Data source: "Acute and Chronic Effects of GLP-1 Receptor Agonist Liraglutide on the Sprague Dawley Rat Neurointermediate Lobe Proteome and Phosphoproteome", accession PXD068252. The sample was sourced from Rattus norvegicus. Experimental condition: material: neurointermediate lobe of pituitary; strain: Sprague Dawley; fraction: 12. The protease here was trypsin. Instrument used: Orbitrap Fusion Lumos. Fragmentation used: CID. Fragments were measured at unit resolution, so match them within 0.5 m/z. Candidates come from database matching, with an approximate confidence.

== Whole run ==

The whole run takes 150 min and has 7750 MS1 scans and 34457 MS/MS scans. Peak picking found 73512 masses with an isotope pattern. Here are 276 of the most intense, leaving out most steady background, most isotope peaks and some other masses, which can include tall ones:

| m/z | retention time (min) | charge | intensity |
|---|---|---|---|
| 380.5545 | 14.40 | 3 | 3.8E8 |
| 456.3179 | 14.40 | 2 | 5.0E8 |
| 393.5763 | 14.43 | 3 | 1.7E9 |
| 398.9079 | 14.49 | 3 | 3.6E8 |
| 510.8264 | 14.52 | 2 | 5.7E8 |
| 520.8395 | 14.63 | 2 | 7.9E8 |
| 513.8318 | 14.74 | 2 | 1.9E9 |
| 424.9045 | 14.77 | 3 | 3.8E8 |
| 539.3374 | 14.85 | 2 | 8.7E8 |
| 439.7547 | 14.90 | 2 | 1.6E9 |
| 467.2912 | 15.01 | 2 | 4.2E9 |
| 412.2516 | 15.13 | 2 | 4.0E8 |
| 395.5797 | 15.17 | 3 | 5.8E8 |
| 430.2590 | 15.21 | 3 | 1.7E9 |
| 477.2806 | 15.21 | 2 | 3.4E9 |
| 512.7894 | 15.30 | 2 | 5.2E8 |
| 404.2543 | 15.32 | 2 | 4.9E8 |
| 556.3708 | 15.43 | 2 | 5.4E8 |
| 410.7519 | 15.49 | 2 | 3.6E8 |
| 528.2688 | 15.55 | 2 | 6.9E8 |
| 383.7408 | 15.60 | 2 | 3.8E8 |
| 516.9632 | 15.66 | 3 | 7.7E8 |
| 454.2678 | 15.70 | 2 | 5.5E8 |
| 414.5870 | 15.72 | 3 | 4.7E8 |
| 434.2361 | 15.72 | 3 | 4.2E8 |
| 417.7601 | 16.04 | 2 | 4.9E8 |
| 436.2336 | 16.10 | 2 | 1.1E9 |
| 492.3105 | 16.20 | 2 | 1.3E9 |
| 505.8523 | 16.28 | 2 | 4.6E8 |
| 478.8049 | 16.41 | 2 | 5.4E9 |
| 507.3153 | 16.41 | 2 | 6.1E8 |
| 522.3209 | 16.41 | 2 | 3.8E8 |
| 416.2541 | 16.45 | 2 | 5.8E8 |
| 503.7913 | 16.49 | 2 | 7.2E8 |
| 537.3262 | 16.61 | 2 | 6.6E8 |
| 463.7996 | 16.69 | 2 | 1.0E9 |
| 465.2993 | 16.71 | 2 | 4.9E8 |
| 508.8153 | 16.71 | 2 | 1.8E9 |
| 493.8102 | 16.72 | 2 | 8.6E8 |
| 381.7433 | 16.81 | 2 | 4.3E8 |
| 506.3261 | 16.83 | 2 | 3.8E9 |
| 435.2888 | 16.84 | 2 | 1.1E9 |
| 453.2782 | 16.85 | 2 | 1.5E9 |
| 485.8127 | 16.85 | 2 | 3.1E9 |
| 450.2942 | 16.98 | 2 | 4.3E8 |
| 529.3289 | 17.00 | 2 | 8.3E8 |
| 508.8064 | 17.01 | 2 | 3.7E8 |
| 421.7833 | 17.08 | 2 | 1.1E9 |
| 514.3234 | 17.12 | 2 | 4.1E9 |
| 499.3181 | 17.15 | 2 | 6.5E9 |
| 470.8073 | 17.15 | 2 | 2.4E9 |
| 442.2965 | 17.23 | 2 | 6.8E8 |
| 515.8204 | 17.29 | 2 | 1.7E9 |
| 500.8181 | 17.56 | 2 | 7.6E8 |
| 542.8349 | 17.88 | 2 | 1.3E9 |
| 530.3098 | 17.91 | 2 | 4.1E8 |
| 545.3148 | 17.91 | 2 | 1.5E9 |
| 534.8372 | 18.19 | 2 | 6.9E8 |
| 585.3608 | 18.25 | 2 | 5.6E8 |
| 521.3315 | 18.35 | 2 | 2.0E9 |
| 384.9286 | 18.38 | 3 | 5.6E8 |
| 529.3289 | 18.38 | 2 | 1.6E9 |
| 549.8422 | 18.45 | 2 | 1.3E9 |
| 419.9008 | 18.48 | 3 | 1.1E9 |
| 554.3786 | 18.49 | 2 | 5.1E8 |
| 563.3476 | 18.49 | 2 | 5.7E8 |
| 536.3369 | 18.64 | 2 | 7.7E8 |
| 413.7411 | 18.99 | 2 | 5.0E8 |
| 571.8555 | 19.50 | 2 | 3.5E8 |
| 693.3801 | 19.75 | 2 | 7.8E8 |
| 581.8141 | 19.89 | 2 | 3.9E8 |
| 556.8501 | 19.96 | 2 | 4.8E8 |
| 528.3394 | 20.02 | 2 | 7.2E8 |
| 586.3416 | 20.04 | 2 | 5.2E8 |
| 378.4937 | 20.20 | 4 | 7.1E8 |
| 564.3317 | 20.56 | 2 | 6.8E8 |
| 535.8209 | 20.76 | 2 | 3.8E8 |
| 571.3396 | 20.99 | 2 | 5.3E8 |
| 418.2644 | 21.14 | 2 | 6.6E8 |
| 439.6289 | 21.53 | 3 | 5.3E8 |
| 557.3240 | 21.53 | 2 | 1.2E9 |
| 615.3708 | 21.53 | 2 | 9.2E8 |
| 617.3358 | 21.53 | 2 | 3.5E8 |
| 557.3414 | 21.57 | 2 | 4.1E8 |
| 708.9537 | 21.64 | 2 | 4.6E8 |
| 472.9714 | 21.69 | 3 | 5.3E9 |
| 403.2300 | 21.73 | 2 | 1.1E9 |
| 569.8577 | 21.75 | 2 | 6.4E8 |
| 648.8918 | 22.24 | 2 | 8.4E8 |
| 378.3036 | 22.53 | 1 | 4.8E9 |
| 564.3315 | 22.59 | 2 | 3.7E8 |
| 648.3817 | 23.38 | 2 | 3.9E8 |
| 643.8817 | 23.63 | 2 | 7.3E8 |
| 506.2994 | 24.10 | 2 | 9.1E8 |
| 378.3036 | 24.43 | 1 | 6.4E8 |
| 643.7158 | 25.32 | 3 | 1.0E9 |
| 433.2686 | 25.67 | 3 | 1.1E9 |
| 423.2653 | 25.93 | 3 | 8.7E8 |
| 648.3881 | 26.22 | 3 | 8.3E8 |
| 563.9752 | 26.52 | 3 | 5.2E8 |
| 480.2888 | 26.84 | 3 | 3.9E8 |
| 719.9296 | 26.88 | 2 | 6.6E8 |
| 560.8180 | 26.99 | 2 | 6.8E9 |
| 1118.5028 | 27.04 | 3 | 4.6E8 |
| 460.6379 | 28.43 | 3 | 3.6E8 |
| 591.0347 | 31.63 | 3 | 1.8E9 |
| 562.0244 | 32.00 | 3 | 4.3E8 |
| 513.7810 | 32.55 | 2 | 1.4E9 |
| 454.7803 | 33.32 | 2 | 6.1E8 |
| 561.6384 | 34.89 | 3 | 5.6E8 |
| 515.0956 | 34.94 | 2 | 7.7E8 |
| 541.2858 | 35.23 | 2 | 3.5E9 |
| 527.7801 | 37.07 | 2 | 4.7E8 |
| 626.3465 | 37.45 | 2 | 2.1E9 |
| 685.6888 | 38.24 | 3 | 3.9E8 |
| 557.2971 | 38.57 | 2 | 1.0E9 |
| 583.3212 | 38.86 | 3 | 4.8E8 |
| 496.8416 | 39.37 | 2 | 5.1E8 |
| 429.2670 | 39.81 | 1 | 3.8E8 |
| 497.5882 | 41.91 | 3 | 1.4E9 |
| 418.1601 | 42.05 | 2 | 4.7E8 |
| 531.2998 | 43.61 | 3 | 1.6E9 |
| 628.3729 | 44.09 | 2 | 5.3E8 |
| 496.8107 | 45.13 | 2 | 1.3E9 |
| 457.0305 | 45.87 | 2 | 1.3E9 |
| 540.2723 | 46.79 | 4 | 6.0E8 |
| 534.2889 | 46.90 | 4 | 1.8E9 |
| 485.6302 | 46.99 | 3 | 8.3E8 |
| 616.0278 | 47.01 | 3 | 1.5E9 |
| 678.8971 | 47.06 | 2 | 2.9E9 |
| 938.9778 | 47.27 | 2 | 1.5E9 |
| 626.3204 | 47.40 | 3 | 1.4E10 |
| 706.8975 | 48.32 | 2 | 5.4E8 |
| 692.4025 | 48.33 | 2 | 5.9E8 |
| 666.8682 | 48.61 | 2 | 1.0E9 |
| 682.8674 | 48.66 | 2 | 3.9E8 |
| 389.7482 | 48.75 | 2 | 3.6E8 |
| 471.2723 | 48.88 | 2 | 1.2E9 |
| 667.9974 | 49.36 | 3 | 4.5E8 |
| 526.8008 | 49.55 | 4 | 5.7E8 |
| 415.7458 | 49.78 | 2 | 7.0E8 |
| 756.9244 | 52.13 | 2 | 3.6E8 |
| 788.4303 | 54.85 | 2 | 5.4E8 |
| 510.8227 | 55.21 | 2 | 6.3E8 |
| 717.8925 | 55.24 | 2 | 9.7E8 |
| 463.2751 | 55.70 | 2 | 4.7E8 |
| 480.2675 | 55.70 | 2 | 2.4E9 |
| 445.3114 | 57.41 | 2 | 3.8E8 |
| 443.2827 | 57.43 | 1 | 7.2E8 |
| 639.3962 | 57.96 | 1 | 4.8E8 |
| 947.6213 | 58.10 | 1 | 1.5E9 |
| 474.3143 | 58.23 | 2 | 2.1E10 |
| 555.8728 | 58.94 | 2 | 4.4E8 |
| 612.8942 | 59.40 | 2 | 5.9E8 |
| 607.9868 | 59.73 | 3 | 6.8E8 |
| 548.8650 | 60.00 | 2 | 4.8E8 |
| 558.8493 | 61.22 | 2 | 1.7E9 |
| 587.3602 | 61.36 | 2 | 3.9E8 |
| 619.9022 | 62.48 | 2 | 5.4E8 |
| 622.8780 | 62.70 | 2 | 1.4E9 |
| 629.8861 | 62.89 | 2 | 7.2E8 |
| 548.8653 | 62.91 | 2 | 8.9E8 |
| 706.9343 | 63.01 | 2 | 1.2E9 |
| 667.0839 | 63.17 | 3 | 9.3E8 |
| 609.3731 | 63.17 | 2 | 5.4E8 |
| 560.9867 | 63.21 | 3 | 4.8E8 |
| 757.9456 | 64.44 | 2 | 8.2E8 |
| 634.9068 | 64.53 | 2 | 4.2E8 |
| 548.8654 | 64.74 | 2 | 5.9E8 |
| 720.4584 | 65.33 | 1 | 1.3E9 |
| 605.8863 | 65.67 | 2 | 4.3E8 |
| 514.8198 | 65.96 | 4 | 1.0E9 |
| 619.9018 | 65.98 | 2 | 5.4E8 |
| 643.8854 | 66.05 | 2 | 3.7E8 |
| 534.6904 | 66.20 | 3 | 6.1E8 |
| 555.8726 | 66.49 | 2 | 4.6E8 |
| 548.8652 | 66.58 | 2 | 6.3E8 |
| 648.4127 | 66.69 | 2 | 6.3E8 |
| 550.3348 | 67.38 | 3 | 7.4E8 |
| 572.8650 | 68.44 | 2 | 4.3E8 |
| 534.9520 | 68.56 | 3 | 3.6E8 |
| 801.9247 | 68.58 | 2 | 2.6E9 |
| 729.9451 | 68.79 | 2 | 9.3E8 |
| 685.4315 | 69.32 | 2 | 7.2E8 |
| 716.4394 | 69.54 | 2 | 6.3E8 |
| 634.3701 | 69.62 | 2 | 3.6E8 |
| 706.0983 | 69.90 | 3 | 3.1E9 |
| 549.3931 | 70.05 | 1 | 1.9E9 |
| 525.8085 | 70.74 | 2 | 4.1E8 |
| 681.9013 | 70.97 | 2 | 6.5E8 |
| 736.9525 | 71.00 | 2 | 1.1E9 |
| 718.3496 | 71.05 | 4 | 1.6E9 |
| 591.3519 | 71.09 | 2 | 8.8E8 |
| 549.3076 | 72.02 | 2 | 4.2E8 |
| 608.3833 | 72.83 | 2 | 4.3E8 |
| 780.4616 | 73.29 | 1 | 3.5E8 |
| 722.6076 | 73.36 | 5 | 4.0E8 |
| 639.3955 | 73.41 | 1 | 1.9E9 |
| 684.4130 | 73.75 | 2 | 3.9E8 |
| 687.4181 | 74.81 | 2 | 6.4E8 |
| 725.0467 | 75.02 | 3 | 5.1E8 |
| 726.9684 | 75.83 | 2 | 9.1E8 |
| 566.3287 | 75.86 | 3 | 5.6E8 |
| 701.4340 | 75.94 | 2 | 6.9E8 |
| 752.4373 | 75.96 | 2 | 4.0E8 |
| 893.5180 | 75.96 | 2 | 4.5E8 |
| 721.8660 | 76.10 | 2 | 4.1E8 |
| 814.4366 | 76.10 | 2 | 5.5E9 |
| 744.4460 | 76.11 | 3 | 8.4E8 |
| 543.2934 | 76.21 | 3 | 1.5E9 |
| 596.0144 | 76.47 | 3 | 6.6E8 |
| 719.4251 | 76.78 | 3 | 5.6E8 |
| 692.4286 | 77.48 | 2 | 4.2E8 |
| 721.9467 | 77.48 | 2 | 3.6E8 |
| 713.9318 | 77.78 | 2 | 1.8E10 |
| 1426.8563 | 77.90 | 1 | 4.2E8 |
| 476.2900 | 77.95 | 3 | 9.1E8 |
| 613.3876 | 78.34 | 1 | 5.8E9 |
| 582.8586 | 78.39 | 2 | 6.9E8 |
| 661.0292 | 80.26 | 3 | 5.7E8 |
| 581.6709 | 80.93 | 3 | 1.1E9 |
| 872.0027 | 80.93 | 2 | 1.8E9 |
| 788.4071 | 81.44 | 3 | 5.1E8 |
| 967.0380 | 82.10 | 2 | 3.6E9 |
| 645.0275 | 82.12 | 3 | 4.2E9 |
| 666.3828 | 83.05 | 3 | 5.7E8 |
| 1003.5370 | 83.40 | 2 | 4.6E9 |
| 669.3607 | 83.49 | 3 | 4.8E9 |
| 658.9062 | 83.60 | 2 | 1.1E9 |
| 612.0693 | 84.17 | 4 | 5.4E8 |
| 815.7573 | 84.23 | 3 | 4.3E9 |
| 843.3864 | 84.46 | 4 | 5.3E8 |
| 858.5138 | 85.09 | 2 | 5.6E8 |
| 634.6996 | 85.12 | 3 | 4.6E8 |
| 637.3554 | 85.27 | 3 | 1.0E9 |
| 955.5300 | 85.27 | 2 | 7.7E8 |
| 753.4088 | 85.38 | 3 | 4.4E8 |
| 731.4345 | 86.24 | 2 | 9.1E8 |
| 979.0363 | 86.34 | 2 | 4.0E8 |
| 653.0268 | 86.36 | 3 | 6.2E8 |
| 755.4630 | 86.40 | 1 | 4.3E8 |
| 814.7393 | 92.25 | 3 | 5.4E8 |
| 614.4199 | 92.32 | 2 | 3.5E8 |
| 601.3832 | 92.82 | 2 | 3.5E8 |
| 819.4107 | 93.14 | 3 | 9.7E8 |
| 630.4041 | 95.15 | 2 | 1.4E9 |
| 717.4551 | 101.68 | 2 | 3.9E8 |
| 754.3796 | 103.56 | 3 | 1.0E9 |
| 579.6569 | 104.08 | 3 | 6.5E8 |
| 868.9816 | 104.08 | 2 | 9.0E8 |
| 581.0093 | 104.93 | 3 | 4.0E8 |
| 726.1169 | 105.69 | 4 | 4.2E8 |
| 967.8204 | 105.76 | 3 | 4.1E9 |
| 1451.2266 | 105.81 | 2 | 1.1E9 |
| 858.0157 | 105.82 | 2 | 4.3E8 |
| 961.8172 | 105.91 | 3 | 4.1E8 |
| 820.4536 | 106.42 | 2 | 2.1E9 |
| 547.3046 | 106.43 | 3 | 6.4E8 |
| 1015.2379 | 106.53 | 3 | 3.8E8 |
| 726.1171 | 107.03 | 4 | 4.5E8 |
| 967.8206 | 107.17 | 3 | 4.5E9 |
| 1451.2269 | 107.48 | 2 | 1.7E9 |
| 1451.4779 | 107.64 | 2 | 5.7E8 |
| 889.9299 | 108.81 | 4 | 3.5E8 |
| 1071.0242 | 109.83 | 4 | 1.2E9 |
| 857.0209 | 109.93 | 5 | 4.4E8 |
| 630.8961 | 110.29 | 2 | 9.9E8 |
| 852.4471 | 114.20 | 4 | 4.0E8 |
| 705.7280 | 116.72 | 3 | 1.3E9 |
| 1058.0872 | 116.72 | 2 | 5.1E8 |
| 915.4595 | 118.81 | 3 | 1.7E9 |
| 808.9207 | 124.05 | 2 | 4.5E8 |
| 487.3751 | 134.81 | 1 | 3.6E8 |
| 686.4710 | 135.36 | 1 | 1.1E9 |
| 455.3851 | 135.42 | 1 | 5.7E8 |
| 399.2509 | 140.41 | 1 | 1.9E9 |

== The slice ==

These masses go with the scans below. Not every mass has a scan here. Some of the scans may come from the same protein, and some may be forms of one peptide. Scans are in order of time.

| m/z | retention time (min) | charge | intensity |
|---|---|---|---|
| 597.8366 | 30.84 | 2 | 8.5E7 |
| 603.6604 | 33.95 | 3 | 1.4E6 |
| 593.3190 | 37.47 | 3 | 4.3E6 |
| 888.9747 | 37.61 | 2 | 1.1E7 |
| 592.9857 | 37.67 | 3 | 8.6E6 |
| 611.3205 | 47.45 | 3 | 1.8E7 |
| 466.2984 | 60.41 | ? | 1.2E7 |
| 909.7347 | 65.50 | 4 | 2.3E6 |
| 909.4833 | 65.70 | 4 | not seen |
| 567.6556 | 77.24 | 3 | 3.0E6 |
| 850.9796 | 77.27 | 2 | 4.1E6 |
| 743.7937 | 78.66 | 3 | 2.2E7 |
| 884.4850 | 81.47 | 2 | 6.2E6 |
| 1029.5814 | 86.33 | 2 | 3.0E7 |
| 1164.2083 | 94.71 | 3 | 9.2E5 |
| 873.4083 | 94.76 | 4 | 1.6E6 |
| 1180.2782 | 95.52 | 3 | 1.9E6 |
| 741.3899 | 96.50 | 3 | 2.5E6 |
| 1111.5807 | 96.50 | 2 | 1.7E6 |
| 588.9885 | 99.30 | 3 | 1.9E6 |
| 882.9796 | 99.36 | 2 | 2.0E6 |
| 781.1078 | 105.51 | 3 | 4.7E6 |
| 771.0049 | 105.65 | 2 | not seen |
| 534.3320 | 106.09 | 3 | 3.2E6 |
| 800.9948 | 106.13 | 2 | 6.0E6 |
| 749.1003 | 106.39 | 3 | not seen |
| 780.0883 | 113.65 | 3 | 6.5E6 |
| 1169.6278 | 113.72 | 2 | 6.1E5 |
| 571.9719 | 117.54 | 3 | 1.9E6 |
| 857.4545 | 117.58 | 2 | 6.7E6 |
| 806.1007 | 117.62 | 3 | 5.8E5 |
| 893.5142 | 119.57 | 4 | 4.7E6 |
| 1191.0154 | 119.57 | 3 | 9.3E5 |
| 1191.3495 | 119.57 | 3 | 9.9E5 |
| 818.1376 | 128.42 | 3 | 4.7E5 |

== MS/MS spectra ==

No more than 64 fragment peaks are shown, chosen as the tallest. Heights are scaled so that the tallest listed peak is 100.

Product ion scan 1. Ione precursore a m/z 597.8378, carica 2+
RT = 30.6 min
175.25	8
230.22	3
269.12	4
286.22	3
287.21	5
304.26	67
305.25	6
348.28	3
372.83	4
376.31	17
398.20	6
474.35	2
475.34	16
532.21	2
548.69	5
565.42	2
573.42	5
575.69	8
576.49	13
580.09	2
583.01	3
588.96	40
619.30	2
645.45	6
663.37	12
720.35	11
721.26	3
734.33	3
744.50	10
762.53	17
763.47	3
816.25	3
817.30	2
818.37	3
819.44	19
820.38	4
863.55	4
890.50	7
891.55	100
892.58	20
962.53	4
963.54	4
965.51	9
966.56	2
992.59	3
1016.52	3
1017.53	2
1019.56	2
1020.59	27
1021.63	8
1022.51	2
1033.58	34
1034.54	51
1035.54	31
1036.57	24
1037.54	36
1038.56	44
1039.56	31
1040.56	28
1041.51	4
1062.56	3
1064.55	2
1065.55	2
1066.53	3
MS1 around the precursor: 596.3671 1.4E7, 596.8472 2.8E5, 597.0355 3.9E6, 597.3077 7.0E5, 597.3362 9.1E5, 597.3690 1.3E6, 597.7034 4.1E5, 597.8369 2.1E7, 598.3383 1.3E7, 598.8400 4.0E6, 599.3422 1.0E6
Match: (tmtpro)-AVTSVEER
Confidence: 99%
Competing matches: none found
Ion assignments: 175.25 y1, 286.22 y2-H2O, 287.21 y2-NH3, 304.26 y2, 348.28 a1, 376.31 b1, 475.34 b2, 576.49 b3, 588.96 precursor-H2O++, 619.30 y5, 645.45 b4-H2O, 663.37 b4, 720.35 y6, 721.26 y6 M+1, 744.50 b5-H2O, 762.53 b5, 763.47 b5 M+1, 819.44 y7, 820.38 y7 M+1, 863.55 a6, 891.55 b6, 892.58 b6 M+1, 992.59 a7, 1020.59 b7, 1021.63 b7 M+1

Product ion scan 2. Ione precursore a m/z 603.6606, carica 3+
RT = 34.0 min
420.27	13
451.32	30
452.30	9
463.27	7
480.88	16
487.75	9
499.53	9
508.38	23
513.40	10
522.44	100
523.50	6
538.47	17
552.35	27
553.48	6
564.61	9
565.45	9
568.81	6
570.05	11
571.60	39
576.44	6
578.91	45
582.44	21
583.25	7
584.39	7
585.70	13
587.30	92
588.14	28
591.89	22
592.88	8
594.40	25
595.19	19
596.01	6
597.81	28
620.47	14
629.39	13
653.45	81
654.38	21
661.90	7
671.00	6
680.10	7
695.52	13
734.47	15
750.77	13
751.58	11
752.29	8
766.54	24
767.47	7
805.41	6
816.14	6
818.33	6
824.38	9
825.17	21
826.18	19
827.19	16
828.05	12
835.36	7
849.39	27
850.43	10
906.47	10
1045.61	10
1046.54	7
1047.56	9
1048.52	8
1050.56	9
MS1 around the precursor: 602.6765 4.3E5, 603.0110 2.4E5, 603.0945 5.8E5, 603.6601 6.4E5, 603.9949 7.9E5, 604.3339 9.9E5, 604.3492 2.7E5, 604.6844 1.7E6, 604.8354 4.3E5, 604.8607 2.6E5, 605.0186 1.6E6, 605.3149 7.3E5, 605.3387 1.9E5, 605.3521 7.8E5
Match: (tmtpro)-DGQEN(deam)GHITTK(tmtpro)
Confidence: 99%
Competing matches: none found
Ion assignments: 420.27 b1, 451.32 y1, 480.88 y6++, 513.40 b7-H2O++, 522.44 b7++, 538.47 y7++, 552.35 y2, 553.48 y2 M+1, 578.91 b8++, 587.30 b3-H2O, 588.14 b3-H2O M+1, 597.81 precursor-H2O+++, 620.47 b9-H2O++, 629.39 b9++, 653.45 y3, 654.38 y3 M+1, 671.00 b10-H2O++, 680.10 b10++, 695.52 y10++, 734.47 b4, 766.54 y4, 767.47 y4 M+1, 849.39 b5, 850.43 b5 M+1, 906.47 b6

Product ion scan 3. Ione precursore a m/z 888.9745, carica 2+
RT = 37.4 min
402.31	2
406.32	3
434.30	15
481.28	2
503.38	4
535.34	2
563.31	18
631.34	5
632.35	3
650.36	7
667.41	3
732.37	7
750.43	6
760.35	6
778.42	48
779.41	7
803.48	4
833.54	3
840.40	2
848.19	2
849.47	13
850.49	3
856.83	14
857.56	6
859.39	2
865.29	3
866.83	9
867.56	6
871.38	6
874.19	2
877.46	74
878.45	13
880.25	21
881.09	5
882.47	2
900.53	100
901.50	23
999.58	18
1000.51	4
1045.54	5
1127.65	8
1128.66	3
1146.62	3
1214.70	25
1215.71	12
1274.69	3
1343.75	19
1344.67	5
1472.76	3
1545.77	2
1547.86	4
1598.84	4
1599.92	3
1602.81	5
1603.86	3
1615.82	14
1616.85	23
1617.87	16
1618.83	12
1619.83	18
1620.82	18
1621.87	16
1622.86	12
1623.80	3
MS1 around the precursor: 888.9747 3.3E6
Match: (tmtpro)-EESQVPATQTVQR
Confidence: 99%
Competing matches: none found
Ion assignments: 402.31 y3, 406.32 a1, 434.30 b1, 503.38 y4, 535.34 a2, 563.31 b2, 631.34 y5, 650.36 b3, 732.37 y6, 750.43 a4, 760.35 b4-H2O, 778.42 b4, 779.41 b4 M+1, 803.48 y7, 849.47 a5, 859.39 b5-H2O, 877.46 b5, 878.45 b5 M+1, 880.25 precursor-H2O++, 882.47 y8-H2O, 900.53 y8, 901.50 y8 M+1, 999.58 y9, 1000.51 y9 M+1, 1045.54 b7, 1127.65 y10, 1146.62 b8, 1214.70 y11, 1215.71 y11 M+1, 1274.69 b9, 1343.75 y12, 1344.67 y12 M+1, 1602.81 b12, 1603.86 b12 M+1

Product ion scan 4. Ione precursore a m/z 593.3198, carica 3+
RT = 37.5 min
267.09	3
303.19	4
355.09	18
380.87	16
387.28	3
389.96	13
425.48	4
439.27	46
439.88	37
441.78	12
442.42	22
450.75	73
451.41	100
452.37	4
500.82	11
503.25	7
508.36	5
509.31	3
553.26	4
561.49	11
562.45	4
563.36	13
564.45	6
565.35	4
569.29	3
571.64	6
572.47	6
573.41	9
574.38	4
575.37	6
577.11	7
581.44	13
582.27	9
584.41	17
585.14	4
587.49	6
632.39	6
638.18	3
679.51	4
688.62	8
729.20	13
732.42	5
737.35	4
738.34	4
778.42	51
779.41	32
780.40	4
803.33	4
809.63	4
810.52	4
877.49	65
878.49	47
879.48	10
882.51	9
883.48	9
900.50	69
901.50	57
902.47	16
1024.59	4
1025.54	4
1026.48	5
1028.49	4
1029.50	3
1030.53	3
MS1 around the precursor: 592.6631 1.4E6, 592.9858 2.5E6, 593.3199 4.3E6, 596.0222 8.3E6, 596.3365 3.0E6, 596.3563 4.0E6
Match: (tmtpro)-EESQVPATQTVQR as its M+1 isotope
Confidence: 99%
Competing matches: none found
Ion assignments: 303.19 y2, 389.96 b4++, 439.27 b5++, 441.78 y8-H2O++, 450.75 y8++, 503.25 y4, 563.36 b2, 632.39 b3-H2O, 688.62 b10++, 729.20 b11-H2O++, 732.42 y6, 778.42 b4, 779.41 b4 M+1, 803.33 y7, 877.49 b5, 878.49 b5 M+1, 882.51 y8-H2O, 900.50 y8

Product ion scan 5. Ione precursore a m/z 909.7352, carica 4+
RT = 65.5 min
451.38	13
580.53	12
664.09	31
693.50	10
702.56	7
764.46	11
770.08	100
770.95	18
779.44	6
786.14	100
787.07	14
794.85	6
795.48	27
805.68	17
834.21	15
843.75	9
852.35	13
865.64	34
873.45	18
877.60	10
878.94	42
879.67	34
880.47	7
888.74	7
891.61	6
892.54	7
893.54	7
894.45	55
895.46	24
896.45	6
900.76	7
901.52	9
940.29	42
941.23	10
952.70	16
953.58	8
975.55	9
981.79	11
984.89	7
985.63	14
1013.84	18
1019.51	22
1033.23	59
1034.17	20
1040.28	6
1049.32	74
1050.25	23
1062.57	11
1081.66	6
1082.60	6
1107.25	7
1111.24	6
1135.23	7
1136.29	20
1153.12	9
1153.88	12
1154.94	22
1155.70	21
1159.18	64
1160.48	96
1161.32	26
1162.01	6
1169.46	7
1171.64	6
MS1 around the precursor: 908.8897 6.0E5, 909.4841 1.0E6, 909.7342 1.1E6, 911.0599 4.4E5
Match: (tmtpro)-SEEEDK(tmtpro)PDAGPDADGK(tmtpro)ESTAIEK(tmtpro) as its M+1 isotope
Confidence: 99%
Competing matches: none found
Ion assignments: 451.38 y1, 580.53 y2 or y11-H2O+++, 664.09 b6++, 693.50 y3, 764.46 y4, 770.08 b8++, 779.44 b4, 786.14 y9++, 805.68 b9++, 834.21 b10++, 843.75 y10++, 852.35 b16+++, 865.64 y5, 873.45 b11-H2O++, 878.94 y11++, 894.45 b5, 895.46 b5 M+1, 940.29 b12++, 952.70 y6, 953.58 y6 M+1, 975.55 b13++, 981.79 b20+++, 1013.84 y14++, 1019.51 b21+++, 1033.23 b14++, 1049.32 y15++, 1081.66 y7

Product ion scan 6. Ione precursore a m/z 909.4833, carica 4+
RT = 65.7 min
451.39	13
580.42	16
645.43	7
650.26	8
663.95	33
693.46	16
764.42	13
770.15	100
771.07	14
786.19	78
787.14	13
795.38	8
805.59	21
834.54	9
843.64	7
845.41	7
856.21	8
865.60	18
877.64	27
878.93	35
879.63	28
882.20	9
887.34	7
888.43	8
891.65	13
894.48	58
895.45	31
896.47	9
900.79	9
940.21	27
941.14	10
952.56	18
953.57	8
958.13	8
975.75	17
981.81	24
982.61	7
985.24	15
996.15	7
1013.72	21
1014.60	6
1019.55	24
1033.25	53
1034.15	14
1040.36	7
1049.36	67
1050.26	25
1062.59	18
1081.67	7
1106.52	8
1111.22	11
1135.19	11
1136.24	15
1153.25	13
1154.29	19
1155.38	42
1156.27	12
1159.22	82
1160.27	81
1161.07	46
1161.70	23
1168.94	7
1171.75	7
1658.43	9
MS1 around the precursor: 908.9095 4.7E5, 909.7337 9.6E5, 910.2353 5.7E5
Match: (tmtpro)-SEEEDK(tmtpro)PDAGPDADGK(tmtpro)ESTAIEK(tmtpro)
Confidence: 99%
Competing matches: none found
Ion assignments: 451.39 y1, 580.42 y2, 650.26 b3, 663.95 b6++, 693.46 y3, 764.42 y4, 770.15 b8++, 786.19 y9++, 805.59 b9++, 843.64 y10++, 865.60 y5, 878.93 y11++, 894.48 b5, 895.45 b5 M+1, 940.21 b12++, 952.56 y6, 953.57 y6 M+1, 958.13 b19+++, 975.75 b13++, 981.81 b20+++, 985.24 y13++, 996.15 y20+++, 1013.72 y14++, 1019.55 b21+++, 1033.25 b14++, 1040.36 y15-H2O++, 1049.36 y15++, 1062.59 b22+++, 1081.67 y7, 1106.52 y16++, 1155.38 y17++

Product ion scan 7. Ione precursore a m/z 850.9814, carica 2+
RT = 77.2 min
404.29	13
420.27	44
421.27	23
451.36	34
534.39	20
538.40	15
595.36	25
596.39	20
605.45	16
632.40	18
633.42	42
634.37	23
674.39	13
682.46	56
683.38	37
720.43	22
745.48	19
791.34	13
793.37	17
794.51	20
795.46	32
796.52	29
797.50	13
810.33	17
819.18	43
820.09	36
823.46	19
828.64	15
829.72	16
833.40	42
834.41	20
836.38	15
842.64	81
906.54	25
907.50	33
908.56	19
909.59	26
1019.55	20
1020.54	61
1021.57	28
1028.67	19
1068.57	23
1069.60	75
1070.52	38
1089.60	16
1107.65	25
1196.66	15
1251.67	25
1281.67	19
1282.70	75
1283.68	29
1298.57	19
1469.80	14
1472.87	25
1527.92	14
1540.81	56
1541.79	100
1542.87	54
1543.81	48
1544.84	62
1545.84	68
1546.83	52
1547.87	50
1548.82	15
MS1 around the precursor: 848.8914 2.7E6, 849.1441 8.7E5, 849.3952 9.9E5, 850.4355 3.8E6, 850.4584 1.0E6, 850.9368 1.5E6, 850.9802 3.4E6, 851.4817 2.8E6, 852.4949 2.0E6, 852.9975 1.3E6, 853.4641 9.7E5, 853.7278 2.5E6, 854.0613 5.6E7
Match: (tmtpro)-DGGVC(cam)LLSGSK(tmtpro)
Confidence: 99%
Competing matches: none found
Ion assignments: 420.27 b1, 451.36 y1, 534.39 b3, 538.40 y2, 595.36 y3, 605.45 a4, 632.40 y10-H2O++, 633.42 b4, 682.46 y4, 793.37 b5, 795.46 y5, 906.54 b6, 908.56 y6, 1019.55 b7, 1068.57 y7, 1281.67 y10

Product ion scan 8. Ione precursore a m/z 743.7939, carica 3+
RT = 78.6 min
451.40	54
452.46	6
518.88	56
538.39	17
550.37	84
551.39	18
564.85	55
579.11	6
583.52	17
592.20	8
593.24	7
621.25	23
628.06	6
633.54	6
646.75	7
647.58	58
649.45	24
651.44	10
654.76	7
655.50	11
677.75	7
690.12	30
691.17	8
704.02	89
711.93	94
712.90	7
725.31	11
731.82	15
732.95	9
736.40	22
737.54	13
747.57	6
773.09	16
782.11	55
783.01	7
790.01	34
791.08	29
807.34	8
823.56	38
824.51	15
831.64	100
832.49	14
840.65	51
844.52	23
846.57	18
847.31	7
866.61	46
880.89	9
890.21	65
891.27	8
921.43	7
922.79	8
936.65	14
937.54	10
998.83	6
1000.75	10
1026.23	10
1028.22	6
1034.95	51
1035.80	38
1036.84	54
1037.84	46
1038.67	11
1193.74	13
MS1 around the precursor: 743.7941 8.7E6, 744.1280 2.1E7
Match: (tmtpro)-K(tmtpro)LADEQLSSVVK(tmtpro)
Confidence: 99%
Competing matches: none found
Ion assignments: 451.40 y1, 452.46 y1 M+1, 518.88 b4++, 550.37 y2, 551.39 y2 M+1, 583.52 b5++, 647.58 b6++, 649.45 y3, 654.76 y9++, 704.02 b7++, 736.40 y4, 782.11 b9-H2O++, 823.56 y5, 824.51 y5 M+1, 831.64 b10-H2O++, 840.65 b10++, 890.21 b11++, 936.65 y6, 937.54 y6 M+1, 1193.74 y8

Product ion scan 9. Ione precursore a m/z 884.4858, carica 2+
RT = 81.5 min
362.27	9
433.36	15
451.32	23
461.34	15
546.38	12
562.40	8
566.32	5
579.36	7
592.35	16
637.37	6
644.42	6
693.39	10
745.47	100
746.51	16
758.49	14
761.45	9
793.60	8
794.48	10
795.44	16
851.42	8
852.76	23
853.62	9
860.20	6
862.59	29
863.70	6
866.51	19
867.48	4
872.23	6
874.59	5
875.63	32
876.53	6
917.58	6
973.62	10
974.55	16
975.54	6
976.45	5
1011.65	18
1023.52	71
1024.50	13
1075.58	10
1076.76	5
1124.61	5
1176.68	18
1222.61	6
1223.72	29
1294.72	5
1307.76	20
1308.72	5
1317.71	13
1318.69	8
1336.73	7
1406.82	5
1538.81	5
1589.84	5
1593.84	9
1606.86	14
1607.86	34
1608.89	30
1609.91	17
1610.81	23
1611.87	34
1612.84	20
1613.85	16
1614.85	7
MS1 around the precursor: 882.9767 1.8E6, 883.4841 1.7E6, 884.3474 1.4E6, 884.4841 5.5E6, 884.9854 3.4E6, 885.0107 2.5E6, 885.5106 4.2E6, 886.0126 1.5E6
Match: (tmtpro)-GVMTTGGDTGLSVIR
Confidence: 99%
Competing matches: none found
Ion assignments: 362.27 b1, 433.36 a2, 461.34 b2, 592.35 b3, 644.42 y6, 693.39 b4, 745.47 y7, 746.51 y7 M+1, 794.48 b5, 851.42 b6, 875.63 precursor-H2O++, 917.58 y9, 974.55 y10, 975.54 y10 M+1, 1023.52 b8, 1024.50 b8 M+1, 1075.58 y11, 1076.76 y11 M+1, 1124.61 b9, 1176.68 y12, 1294.72 b11, 1307.76 y13, 1308.72 y13 M+1, 1406.82 y14, 1593.84 b14

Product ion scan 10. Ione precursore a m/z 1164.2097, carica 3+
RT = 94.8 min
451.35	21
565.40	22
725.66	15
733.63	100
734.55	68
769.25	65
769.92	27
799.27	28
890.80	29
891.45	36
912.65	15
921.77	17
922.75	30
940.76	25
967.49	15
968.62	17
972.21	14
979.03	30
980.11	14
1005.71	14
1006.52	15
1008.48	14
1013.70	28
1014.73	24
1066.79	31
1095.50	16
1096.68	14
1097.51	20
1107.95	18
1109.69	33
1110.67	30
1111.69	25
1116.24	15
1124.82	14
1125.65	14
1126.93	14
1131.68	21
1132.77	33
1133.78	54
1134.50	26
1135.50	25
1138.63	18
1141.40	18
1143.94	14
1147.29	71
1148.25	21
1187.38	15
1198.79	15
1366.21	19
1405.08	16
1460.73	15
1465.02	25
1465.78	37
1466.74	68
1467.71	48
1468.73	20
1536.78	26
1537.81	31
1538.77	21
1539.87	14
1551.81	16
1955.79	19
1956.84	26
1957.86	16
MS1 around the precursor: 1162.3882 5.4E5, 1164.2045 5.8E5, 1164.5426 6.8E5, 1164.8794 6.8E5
Match: (tmtpro)-SPEMSMQEDC(cam)INDIAPMQTDEQANK(tmtpro)
Confidence: 90%
Competing matches: none found
Ion assignments: 451.35 y1, 565.40 y2, 733.63 y10++, 769.25 y11++, 912.65 b13-H2O++, 921.77 b13++, 967.49 b6, 1008.48 y6, 1013.70 b15++, 1095.50 b7, 1096.68 b7 M+1, 1109.69 y7, 1133.78 y17++, 1198.79 y18++, 1465.78 y10, 1536.78 y11, 1537.81 y11 M+1

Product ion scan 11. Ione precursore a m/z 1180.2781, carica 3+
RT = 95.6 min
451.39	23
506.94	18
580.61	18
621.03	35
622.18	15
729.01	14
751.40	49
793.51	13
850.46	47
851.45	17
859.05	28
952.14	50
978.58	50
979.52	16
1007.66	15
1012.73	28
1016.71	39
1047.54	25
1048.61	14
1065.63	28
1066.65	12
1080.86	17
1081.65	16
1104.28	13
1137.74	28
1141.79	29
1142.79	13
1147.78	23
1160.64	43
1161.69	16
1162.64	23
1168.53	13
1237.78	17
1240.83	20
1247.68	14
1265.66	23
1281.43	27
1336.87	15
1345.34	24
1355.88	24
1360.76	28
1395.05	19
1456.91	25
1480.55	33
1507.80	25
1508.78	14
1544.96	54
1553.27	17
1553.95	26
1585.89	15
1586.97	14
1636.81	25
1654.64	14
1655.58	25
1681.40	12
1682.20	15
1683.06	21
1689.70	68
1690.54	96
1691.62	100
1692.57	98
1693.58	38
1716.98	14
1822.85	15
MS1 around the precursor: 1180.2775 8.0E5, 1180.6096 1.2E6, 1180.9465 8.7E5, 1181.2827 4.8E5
Match: (tmtpro)-ESTEVQSLSLEEGEMETDVEK(tmtpro)EK(tmtpro)
Confidence: 99%
Competing matches: none found
Ion assignments: 451.39 y1, 506.94 y3++, 621.03 y5++, 729.01 y7++, 751.40 b4, 793.51 y8++, 850.46 b5, 851.45 b5 M+1, 859.05 y9++, 952.14 y11++, 978.58 b6, 979.52 b6 M+1, 1007.66 y12-H2O++, 1012.73 y3, 1016.71 y12++, 1047.54 b7-H2O, 1048.61 b7-H2O M+1, 1065.63 b7, 1066.65 b7 M+1, 1137.74 y14++, 1141.79 y4, 1142.79 y4 M+1, 1160.64 b8-H2O, 1161.69 b8-H2O M+1, 1237.78 y16++, 1240.83 y5, 1247.68 b9-H2O, 1265.66 b9, 1281.43 y17++, 1345.34 y18++, 1355.88 y6, 1360.76 b10-H2O, 1395.05 y19++, 1456.91 y7, 1480.55 b21++, 1507.80 b11, 1508.78 b11 M+1, 1544.96 b22++, 1553.27 y22++, 1585.89 y8, 1586.97 y8 M+1, 1636.81 b12, 1716.98 y9, 1822.85 b14

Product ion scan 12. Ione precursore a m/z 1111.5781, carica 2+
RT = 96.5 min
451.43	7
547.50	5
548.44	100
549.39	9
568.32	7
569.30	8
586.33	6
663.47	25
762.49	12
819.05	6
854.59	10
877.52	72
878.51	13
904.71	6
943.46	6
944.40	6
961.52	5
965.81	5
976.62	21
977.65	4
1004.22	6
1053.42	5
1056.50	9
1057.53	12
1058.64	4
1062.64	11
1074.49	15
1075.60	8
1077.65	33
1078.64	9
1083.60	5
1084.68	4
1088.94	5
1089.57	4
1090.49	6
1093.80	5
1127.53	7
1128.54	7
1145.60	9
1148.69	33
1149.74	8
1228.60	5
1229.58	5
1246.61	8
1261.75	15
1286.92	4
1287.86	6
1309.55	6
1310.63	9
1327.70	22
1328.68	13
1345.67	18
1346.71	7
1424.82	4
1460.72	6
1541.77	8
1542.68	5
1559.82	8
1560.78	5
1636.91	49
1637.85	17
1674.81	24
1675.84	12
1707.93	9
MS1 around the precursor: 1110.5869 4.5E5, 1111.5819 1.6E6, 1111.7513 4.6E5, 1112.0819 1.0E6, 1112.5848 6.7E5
Match: NTGIEAPDYLATVDVDPK(tmtpro)
Confidence: 99%
Competing matches: none found
Ion assignments: 451.43 y1, 548.44 y2, 549.39 y2 M+1, 568.32 b6-H2O, 569.30 b6-NH3, 586.33 b6, 663.47 y3, 762.49 y4, 819.05 y12++, 854.59 y13++, 877.52 y5, 878.51 y5 M+1, 943.46 b9-H2O, 944.40 b9-NH3, 961.52 b9, 976.62 y6, 977.65 y6 M+1, 1004.22 y16++, 1056.50 b10-H2O, 1057.53 b10-NH3, 1058.64 b10-NH3 M+1, 1074.49 b10, 1075.60 b10 M+1, 1077.65 y7, 1078.64 y7 M+1, 1127.53 b11-H2O, 1145.60 b11, 1148.69 y8, 1149.74 y8 M+1, 1228.60 b12-H2O, 1246.61 b12, 1261.75 y9, 1327.70 b13-H2O, 1345.67 b13, 1346.71 b13 M+1, 1424.82 y10, 1460.72 b14, 1541.77 b15-H2O, 1559.82 b15, 1560.78 b15 M+1, 1636.91 y12, 1637.85 y12 M+1, 1674.81 b16, 1675.84 b16 M+1, 1707.93 y13

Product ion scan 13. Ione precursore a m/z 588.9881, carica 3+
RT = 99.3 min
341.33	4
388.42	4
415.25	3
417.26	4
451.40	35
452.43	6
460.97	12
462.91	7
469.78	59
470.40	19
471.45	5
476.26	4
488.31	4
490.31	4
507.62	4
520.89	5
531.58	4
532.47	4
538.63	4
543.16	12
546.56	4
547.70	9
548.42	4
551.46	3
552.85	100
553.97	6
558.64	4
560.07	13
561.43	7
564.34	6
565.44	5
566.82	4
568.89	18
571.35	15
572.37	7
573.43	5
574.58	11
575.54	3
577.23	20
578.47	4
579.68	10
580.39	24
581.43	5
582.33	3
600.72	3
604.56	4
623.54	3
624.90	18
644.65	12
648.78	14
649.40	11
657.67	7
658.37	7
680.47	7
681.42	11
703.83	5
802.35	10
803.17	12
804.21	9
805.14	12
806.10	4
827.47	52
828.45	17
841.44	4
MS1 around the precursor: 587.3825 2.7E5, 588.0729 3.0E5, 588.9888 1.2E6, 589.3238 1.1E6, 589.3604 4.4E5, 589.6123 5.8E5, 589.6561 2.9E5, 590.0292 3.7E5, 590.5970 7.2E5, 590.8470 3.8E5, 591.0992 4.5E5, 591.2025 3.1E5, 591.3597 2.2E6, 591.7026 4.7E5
Match: (tmtpro)-LFDFPC(cam)TEK(tmtpro)
Confidence: 99%
Competing matches: none found
Ion assignments: 451.40 y1, 452.43 y1 M+1, 469.78 y5++, 543.16 y6++ or b6++, 580.39 y2, 581.43 y2 M+1, 680.47 b3, 681.42 y3, 827.47 b4, 828.45 b4 M+1, 841.44 y4

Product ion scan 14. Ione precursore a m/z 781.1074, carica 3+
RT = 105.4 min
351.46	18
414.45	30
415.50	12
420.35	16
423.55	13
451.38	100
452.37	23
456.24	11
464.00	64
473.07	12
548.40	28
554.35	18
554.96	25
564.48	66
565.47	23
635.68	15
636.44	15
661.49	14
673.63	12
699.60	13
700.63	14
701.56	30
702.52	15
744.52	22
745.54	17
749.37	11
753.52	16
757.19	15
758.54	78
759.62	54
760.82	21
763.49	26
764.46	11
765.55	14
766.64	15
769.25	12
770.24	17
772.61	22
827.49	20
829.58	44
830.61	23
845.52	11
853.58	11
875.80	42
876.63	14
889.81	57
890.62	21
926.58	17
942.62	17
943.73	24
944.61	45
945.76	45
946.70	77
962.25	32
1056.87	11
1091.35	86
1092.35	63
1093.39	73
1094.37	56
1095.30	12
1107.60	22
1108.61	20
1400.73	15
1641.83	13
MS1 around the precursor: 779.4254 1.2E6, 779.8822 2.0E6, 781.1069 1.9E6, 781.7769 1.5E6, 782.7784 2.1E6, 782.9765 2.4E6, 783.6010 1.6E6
Match: (tmtpro)-DAGPVTVYYEIAGHLK(tmtpro)
Confidence: 99%
Competing matches: none found
Ion assignments: 351.46 y3++, 420.35 b1, 451.38 y1, 452.37 y1 M+1, 548.40 b3, 554.35 b8++, 564.48 y2, 565.47 y2 M+1, 699.60 y9++, 700.63 b10++, 701.56 y3, 702.52 y3 M+1, 744.52 b5, 749.37 y10++, 757.19 b11++, 758.54 y4, 827.49 b6-H2O, 829.58 y5, 830.61 y5 M+1, 845.52 b6, 889.81 b14++, 942.62 y6, 944.61 b7, 1107.60 b8

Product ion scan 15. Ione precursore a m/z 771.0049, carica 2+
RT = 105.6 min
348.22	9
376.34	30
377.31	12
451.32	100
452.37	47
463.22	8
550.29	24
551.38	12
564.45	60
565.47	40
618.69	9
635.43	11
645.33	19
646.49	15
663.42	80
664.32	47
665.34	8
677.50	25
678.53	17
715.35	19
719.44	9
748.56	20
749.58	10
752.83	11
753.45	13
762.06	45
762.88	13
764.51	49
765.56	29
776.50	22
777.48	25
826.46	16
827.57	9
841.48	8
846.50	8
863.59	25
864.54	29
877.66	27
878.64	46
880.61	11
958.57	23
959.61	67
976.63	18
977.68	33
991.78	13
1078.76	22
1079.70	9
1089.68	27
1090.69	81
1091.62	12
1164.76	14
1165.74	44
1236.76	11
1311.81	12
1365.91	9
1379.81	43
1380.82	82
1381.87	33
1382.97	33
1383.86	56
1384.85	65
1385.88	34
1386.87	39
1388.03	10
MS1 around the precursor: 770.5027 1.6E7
Match: (tmtpro)-ASSLISLLK(tmtpro) as its M+1 isotope
Confidence: 80%
Competing matches: (tmtpro)-M(ox)LIVSILK(tmtpro) (10%)
Ion assignments for the first candidate: 348.22 a1, 376.34 b1, 451.32 y1, 463.22 b2, 550.29 b3, 564.45 y2, 635.43 a4, 645.33 b4-H2O, 663.42 b4, 677.50 y3, 764.51 y4, 765.56 y4 M+1, 776.50 b5, 863.59 b6, 877.66 y5, 958.57 b7-H2O, 976.63 b7, 1089.68 b8, 1164.76 y8

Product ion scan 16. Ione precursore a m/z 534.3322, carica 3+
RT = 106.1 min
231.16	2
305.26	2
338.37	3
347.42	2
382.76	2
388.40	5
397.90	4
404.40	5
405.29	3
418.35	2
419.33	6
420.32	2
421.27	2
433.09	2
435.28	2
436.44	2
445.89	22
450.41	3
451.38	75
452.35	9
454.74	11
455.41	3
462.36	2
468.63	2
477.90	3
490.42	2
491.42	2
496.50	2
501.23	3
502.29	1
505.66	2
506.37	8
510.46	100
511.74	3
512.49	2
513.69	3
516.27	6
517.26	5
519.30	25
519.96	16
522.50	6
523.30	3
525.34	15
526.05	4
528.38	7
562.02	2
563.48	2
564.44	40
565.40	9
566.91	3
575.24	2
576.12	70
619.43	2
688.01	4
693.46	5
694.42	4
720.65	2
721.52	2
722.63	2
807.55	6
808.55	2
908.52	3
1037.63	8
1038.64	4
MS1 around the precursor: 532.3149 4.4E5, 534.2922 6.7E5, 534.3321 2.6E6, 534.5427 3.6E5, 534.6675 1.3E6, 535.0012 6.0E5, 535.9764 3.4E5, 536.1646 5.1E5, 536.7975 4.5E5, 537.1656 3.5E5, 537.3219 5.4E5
Match: (tmtpro)-FLELTELK(tmtpro)
Confidence: 99%
Competing matches: none found
Ion assignments: 397.90 y4++, 404.40 b4++, 451.38 y1, 454.74 b5++ or y5++, 510.46 b6-H2O++, 519.30 b6++ or y6++, 564.44 y2, 576.12 b7++, 693.46 y3, 807.55 b4, 808.55 b4 M+1, 908.52 b5, 1037.63 b6, 1038.64 b6 M+1

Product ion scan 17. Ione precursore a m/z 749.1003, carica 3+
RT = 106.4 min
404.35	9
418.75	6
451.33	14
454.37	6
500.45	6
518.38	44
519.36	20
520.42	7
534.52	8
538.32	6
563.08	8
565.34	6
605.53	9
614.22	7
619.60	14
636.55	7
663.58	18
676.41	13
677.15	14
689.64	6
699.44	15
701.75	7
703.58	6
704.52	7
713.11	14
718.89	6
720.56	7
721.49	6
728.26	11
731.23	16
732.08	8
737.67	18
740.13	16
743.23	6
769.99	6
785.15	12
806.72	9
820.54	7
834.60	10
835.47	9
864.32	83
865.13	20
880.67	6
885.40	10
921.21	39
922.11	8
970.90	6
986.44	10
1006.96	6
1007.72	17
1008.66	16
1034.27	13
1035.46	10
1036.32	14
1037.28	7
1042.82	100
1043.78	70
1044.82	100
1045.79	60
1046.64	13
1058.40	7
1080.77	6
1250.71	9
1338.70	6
Match: (tmtpro)-VK(tmtpro)AC(cam)GLNFIDLMVR as its M+1 isotope
Confidence: 95%
Competing matches: (tmtpro)-VK(tmtpro)AC(cam)GLN(deam)FIDLMVR (5%)
Ion assignments for the first candidate: 404.35 b1, 418.75 b2++, 454.37 b3++, 518.38 y4, 519.36 y4 M+1, 534.52 b4++, 563.08 b5++, 619.60 b6++, 676.41 b7++, 806.72 b9++, 864.32 b10++, 921.21 y13++, 986.44 b12++, 1007.72 y8

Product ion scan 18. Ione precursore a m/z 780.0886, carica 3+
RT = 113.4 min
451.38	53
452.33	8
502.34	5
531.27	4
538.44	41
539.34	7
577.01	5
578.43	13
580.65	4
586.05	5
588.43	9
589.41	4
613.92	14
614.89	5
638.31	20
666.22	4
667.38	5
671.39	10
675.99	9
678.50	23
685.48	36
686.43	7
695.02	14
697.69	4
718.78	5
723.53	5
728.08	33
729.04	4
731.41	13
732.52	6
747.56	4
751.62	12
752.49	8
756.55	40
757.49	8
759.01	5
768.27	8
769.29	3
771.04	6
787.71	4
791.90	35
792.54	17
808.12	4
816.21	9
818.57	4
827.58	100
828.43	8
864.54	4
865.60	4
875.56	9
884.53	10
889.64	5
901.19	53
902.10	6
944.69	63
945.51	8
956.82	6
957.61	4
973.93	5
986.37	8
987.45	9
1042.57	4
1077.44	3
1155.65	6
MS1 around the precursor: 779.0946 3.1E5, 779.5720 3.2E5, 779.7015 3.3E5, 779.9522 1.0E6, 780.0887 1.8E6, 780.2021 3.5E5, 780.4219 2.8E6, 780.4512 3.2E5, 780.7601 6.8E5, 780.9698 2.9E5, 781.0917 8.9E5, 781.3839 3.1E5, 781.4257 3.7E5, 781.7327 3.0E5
Match: (tmtpro)-STTTTDMIAEVGAAFSK(tmtpro)
Confidence: 99%
Competing matches: none found
Ion assignments: 451.38 y1, 452.33 y1 M+1, 538.44 y2, 539.34 y2 M+1, 578.43 b8++, 613.92 b9++, 678.50 b10++, 685.48 y3, 686.43 y3 M+1, 728.08 b11++, 756.55 y4, 757.49 y4 M+1, 791.90 b13++, 827.58 y5, 828.43 y5 M+1, 884.53 y6, 901.19 b15++, 944.69 b16++, 1042.57 b7, 1155.65 b8

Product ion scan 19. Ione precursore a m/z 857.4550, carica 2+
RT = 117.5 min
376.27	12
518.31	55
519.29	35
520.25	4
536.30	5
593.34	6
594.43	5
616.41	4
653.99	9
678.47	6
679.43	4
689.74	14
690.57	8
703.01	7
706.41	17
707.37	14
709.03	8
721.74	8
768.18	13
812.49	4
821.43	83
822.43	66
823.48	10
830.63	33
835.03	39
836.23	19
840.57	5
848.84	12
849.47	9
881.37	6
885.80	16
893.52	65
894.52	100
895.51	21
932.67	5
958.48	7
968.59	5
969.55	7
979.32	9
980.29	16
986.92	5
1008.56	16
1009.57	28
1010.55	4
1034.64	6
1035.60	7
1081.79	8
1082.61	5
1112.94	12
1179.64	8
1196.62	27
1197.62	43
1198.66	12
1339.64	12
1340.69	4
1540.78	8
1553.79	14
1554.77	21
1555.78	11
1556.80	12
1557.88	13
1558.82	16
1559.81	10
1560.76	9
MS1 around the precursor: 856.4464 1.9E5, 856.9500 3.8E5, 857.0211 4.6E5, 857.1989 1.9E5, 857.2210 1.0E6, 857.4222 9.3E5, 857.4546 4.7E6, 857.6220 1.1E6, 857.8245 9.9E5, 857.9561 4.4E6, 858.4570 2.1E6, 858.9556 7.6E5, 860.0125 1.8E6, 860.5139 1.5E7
Match: (tmtpro)-AC(cam)GLN(deam)FIDLMVR
Confidence: 99%
Competing matches: none found
Ion assignments: 376.27 b1, 518.31 y4, 536.30 b2, 593.34 b3, 616.41 y5-NH3, 678.47 a4, 706.41 b4, 821.43 b5, 893.52 y7, 968.59 b6, 1008.56 y8, 1179.64 b8-NH3, 1196.62 b8

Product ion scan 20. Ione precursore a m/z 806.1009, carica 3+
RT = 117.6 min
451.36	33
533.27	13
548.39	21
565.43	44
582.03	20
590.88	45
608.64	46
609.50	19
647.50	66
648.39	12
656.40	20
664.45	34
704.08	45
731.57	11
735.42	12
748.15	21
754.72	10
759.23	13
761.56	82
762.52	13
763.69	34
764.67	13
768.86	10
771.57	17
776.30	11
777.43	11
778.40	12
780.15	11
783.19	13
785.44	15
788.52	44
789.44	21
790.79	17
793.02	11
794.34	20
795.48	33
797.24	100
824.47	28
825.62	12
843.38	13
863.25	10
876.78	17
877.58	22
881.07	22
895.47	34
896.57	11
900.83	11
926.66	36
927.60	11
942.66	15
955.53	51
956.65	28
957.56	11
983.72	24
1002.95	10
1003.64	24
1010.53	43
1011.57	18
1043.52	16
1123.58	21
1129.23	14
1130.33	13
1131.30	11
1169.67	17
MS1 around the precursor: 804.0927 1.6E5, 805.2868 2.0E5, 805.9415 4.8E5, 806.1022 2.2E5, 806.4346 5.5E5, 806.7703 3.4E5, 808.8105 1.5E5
Match: (tmtpro)-IDFDFTHLIDAC(cam)VNK(tmtpro)
Confidence: 99%
Competing matches: none found
Ion assignments: 451.36 y1, 533.27 b2, 548.39 y2-NH3, 565.43 y2, 590.88 b7++, 647.50 b8++, 664.45 y3, 704.08 b9++, 761.56 b10++, 777.43 b4-H2O, 795.48 b4, 797.24 b11++, 824.47 y4, 825.62 y4 M+1, 895.47 y5, 896.57 y5 M+1, 926.66 b13++, 942.66 y13++, 983.72 b14++, 1010.53 y6, 1011.57 y6 M+1, 1043.52 b6, 1123.58 y7

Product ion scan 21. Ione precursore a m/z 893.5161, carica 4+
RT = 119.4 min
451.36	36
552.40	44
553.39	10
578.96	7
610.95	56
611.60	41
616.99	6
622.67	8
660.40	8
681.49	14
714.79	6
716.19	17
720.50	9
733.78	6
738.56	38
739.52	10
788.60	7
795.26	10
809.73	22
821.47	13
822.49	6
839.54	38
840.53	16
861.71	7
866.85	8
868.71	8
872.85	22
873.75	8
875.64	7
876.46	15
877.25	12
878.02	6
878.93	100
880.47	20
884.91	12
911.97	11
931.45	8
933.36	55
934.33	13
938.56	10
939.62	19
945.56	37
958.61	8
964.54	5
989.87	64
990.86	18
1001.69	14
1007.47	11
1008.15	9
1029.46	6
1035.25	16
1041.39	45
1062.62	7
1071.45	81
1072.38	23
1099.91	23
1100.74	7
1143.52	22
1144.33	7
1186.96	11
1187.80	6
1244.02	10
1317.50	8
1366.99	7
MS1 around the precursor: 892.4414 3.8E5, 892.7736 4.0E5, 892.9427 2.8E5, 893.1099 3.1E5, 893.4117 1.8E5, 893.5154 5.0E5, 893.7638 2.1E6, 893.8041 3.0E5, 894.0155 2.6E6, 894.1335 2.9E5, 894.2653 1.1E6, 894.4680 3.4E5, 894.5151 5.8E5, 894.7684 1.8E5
Match: (tmtpro)-GLSLLK(tmtpro)PLGTYILYGSSNM(ox)VTGETK(tmtpro)
Confidence: 99%
Competing matches: none found
Ion assignments: 451.36 y1, 552.40 y2, 553.39 y2 M+1, 610.95 b6++, 681.49 y3, 716.19 b8++ or y11++, 720.50 y4-H2O, 738.56 y4, 739.52 y4 M+1, 788.60 b5, 795.26 b10++, 821.47 y5-H2O, 839.54 y5, 840.53 y5 M+1, 933.36 b12++, 938.56 y6, 989.87 b13++, 1071.45 b14++ or y17++, 1099.91 b15++, 1143.52 b16++, 1186.96 b17++, 1244.02 b18++, 1317.50 b19++, 1366.99 b20++

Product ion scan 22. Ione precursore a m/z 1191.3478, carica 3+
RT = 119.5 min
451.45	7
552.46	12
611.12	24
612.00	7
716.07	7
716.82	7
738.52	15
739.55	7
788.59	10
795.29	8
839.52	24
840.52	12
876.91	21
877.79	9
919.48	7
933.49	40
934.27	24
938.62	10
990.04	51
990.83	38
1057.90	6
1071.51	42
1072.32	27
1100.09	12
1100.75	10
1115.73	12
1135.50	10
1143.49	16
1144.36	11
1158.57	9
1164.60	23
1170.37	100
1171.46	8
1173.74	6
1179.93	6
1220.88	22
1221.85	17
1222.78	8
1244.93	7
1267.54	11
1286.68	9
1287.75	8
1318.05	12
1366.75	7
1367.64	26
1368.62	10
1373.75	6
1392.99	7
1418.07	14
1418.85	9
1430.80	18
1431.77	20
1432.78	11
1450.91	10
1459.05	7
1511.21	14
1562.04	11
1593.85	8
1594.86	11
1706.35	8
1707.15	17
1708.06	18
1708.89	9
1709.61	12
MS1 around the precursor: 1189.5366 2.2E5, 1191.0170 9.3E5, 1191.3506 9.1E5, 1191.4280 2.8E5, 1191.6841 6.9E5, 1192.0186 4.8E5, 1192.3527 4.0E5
Match: unassigned

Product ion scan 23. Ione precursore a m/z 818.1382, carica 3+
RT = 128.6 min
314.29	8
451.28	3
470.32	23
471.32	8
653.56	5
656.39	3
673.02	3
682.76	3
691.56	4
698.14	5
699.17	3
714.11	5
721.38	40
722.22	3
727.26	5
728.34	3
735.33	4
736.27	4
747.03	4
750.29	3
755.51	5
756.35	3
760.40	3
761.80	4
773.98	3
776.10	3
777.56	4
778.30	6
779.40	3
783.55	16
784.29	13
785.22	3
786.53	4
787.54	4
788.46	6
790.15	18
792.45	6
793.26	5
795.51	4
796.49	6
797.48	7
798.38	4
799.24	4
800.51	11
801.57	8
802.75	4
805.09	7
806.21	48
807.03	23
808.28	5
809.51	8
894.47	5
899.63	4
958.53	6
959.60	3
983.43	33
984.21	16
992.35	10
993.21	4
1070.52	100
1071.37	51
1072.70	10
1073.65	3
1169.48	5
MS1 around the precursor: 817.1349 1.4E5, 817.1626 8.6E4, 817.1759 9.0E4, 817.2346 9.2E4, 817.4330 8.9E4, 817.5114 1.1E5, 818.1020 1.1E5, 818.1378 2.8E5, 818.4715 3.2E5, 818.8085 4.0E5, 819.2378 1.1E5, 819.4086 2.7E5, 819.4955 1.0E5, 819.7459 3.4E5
Match: (tmtpro)-LQELGLLPLLTDEGSVRPTP
Confidence: 90%
Competing matches: none found
Ion assignments: 314.29 y3, 470.32 y4, 471.32 y4 M+1, 656.39 y6, 691.56 y13++, 788.46 b4, 806.21 b12++, 958.53 b6, 959.60 b6 M+1, 983.43 b16-H2O++, 992.35 b16++, 1070.52 b17++

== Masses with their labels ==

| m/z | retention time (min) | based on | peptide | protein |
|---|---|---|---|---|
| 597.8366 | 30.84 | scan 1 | (tmtpro)-AVTSVEER | Akap12 |
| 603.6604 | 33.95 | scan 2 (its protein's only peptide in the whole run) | (tmtpro)-DGQEN(deam)GHITTK(tmtpro) | Igf2r (rests on one peptide) |
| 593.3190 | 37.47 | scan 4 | (tmtpro)-EESQVPATQTVQR as its M+1 isotope | Akap12 |
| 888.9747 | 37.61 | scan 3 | (tmtpro)-EESQVPATQTVQR | Akap12 |
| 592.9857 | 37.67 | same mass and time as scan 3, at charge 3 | (tmtpro)-EESQVPATQTVQR | Akap12 |
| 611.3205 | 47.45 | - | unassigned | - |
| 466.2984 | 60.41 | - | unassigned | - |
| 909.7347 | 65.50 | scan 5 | (tmtpro)-SEEEDK(tmtpro)PDAGPDADGK(tmtpro)ESTAIEK(tmtpro) as its M+1 isotope | Akap12 |
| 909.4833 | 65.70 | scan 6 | (tmtpro)-SEEEDK(tmtpro)PDAGPDADGK(tmtpro)ESTAIEK(tmtpro) | Akap12 |
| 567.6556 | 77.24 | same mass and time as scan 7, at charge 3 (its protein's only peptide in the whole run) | (tmtpro)-DGGVC(cam)LLSGSK(tmtpro) | Igf2r (rests on one peptide) |
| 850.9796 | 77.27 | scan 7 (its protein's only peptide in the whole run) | (tmtpro)-DGGVC(cam)LLSGSK(tmtpro) | Igf2r (rests on one peptide) |
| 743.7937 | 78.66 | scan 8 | (tmtpro)-K(tmtpro)LADEQLSSVVK(tmtpro) | Abhd11 |
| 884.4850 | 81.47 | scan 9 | (tmtpro)-GVMTTGGDTGLSVIR | Nup210 |
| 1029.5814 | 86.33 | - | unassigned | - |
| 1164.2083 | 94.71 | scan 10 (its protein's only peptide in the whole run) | (tmtpro)-SPEMSMQEDC(cam)INDIAPMQTDEQANK(tmtpro) | Oga (rests on one peptide) |
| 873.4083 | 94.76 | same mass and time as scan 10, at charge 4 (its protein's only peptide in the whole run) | (tmtpro)-SPEMSMQEDC(cam)INDIAPMQTDEQANK(tmtpro) | Oga (rests on one peptide) |
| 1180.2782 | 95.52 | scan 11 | (tmtpro)-ESTEVQSLSLEEGEMETDVEK(tmtpro)EK(tmtpro) | Akap12 |
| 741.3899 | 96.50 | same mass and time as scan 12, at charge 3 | NTGIEAPDYLATVDVDPK(tmtpro) | Selenbp1 |
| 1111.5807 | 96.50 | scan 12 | NTGIEAPDYLATVDVDPK(tmtpro) | Selenbp1 |
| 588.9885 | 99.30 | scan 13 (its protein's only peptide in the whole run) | (tmtpro)-LFDFPC(cam)TEK(tmtpro) | Eml6 (rests on one peptide) |
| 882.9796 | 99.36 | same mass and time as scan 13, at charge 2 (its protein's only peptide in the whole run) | (tmtpro)-LFDFPC(cam)TEK(tmtpro) | Eml6 (rests on one peptide) |
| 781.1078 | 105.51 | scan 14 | (tmtpro)-DAGPVTVYYEIAGHLK(tmtpro) | Nup210 |
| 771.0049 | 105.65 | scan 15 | (tmtpro)-ASSLISLLK(tmtpro) as its M+1 isotope (uncertain) | Eif4g2, if the peptide is right |
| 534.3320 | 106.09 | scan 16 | (tmtpro)-FLELTELK(tmtpro) | Atp6v0a1 |
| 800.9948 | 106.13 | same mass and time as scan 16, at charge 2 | (tmtpro)-FLELTELK(tmtpro) | Atp6v0a1 |
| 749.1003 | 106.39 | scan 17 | (tmtpro)-VK(tmtpro)AC(cam)GLNFIDLMVR as its M+1 isotope | Vat1l |
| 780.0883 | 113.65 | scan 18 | (tmtpro)-STTTTDMIAEVGAAFSK(tmtpro) | Naxd |
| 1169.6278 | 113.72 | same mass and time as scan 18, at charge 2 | (tmtpro)-STTTTDMIAEVGAAFSK(tmtpro) | Naxd |
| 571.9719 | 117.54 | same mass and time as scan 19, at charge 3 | (tmtpro)-AC(cam)GLN(deam)FIDLMVR | Vat1l |
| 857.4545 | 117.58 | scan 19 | (tmtpro)-AC(cam)GLN(deam)FIDLMVR | Vat1l |
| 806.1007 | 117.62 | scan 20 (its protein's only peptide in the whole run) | (tmtpro)-IDFDFTHLIDAC(cam)VNK(tmtpro) | Diaph2 (rests on one peptide) |
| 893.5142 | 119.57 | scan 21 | (tmtpro)-GLSLLK(tmtpro)PLGTYILYGSSNM(ox)VTGETK(tmtpro) | Vat1l |
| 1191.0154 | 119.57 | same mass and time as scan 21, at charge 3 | (tmtpro)-GLSLLK(tmtpro)PLGTYILYGSSNM(ox)VTGETK(tmtpro) | Vat1l |
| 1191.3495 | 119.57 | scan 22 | unassigned | - |
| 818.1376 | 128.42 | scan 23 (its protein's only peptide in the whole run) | (tmtpro)-LQELGLLPLLTDEGSVRPTP | Smug1 (rests on one peptide) |

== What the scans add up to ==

- Scans 1, 3, 4, 5, 6 and 11: 4 peptides of A-kinase anchor protein 12 (Akap12, Q5QD51). These scans cover residues 882-889, 1031-1043, 1281-1303 and 1466-1488 of its 1687 residues.
- Scans 2 and 7: 2 peptides of Cation-independent mannose-6-phosphate receptor (Igf2r, G3V824). These scans cover residues 1843-1853 and 2372-2382 of its 2481 residues.
- Scans 9 and 14: 2 peptides of Nuclear pore membrane glycoprotein 210 (Nup210, P11654). These scans cover residues 501-515 and 1529-1544 of its 1886 residues.
- Scans 17, 19 and 21: 3 peptides of Vesicle amine transport 1-like (Vat1l, M0R3N4). These scans cover residues 73-86 and 260-284 of its 417 residues.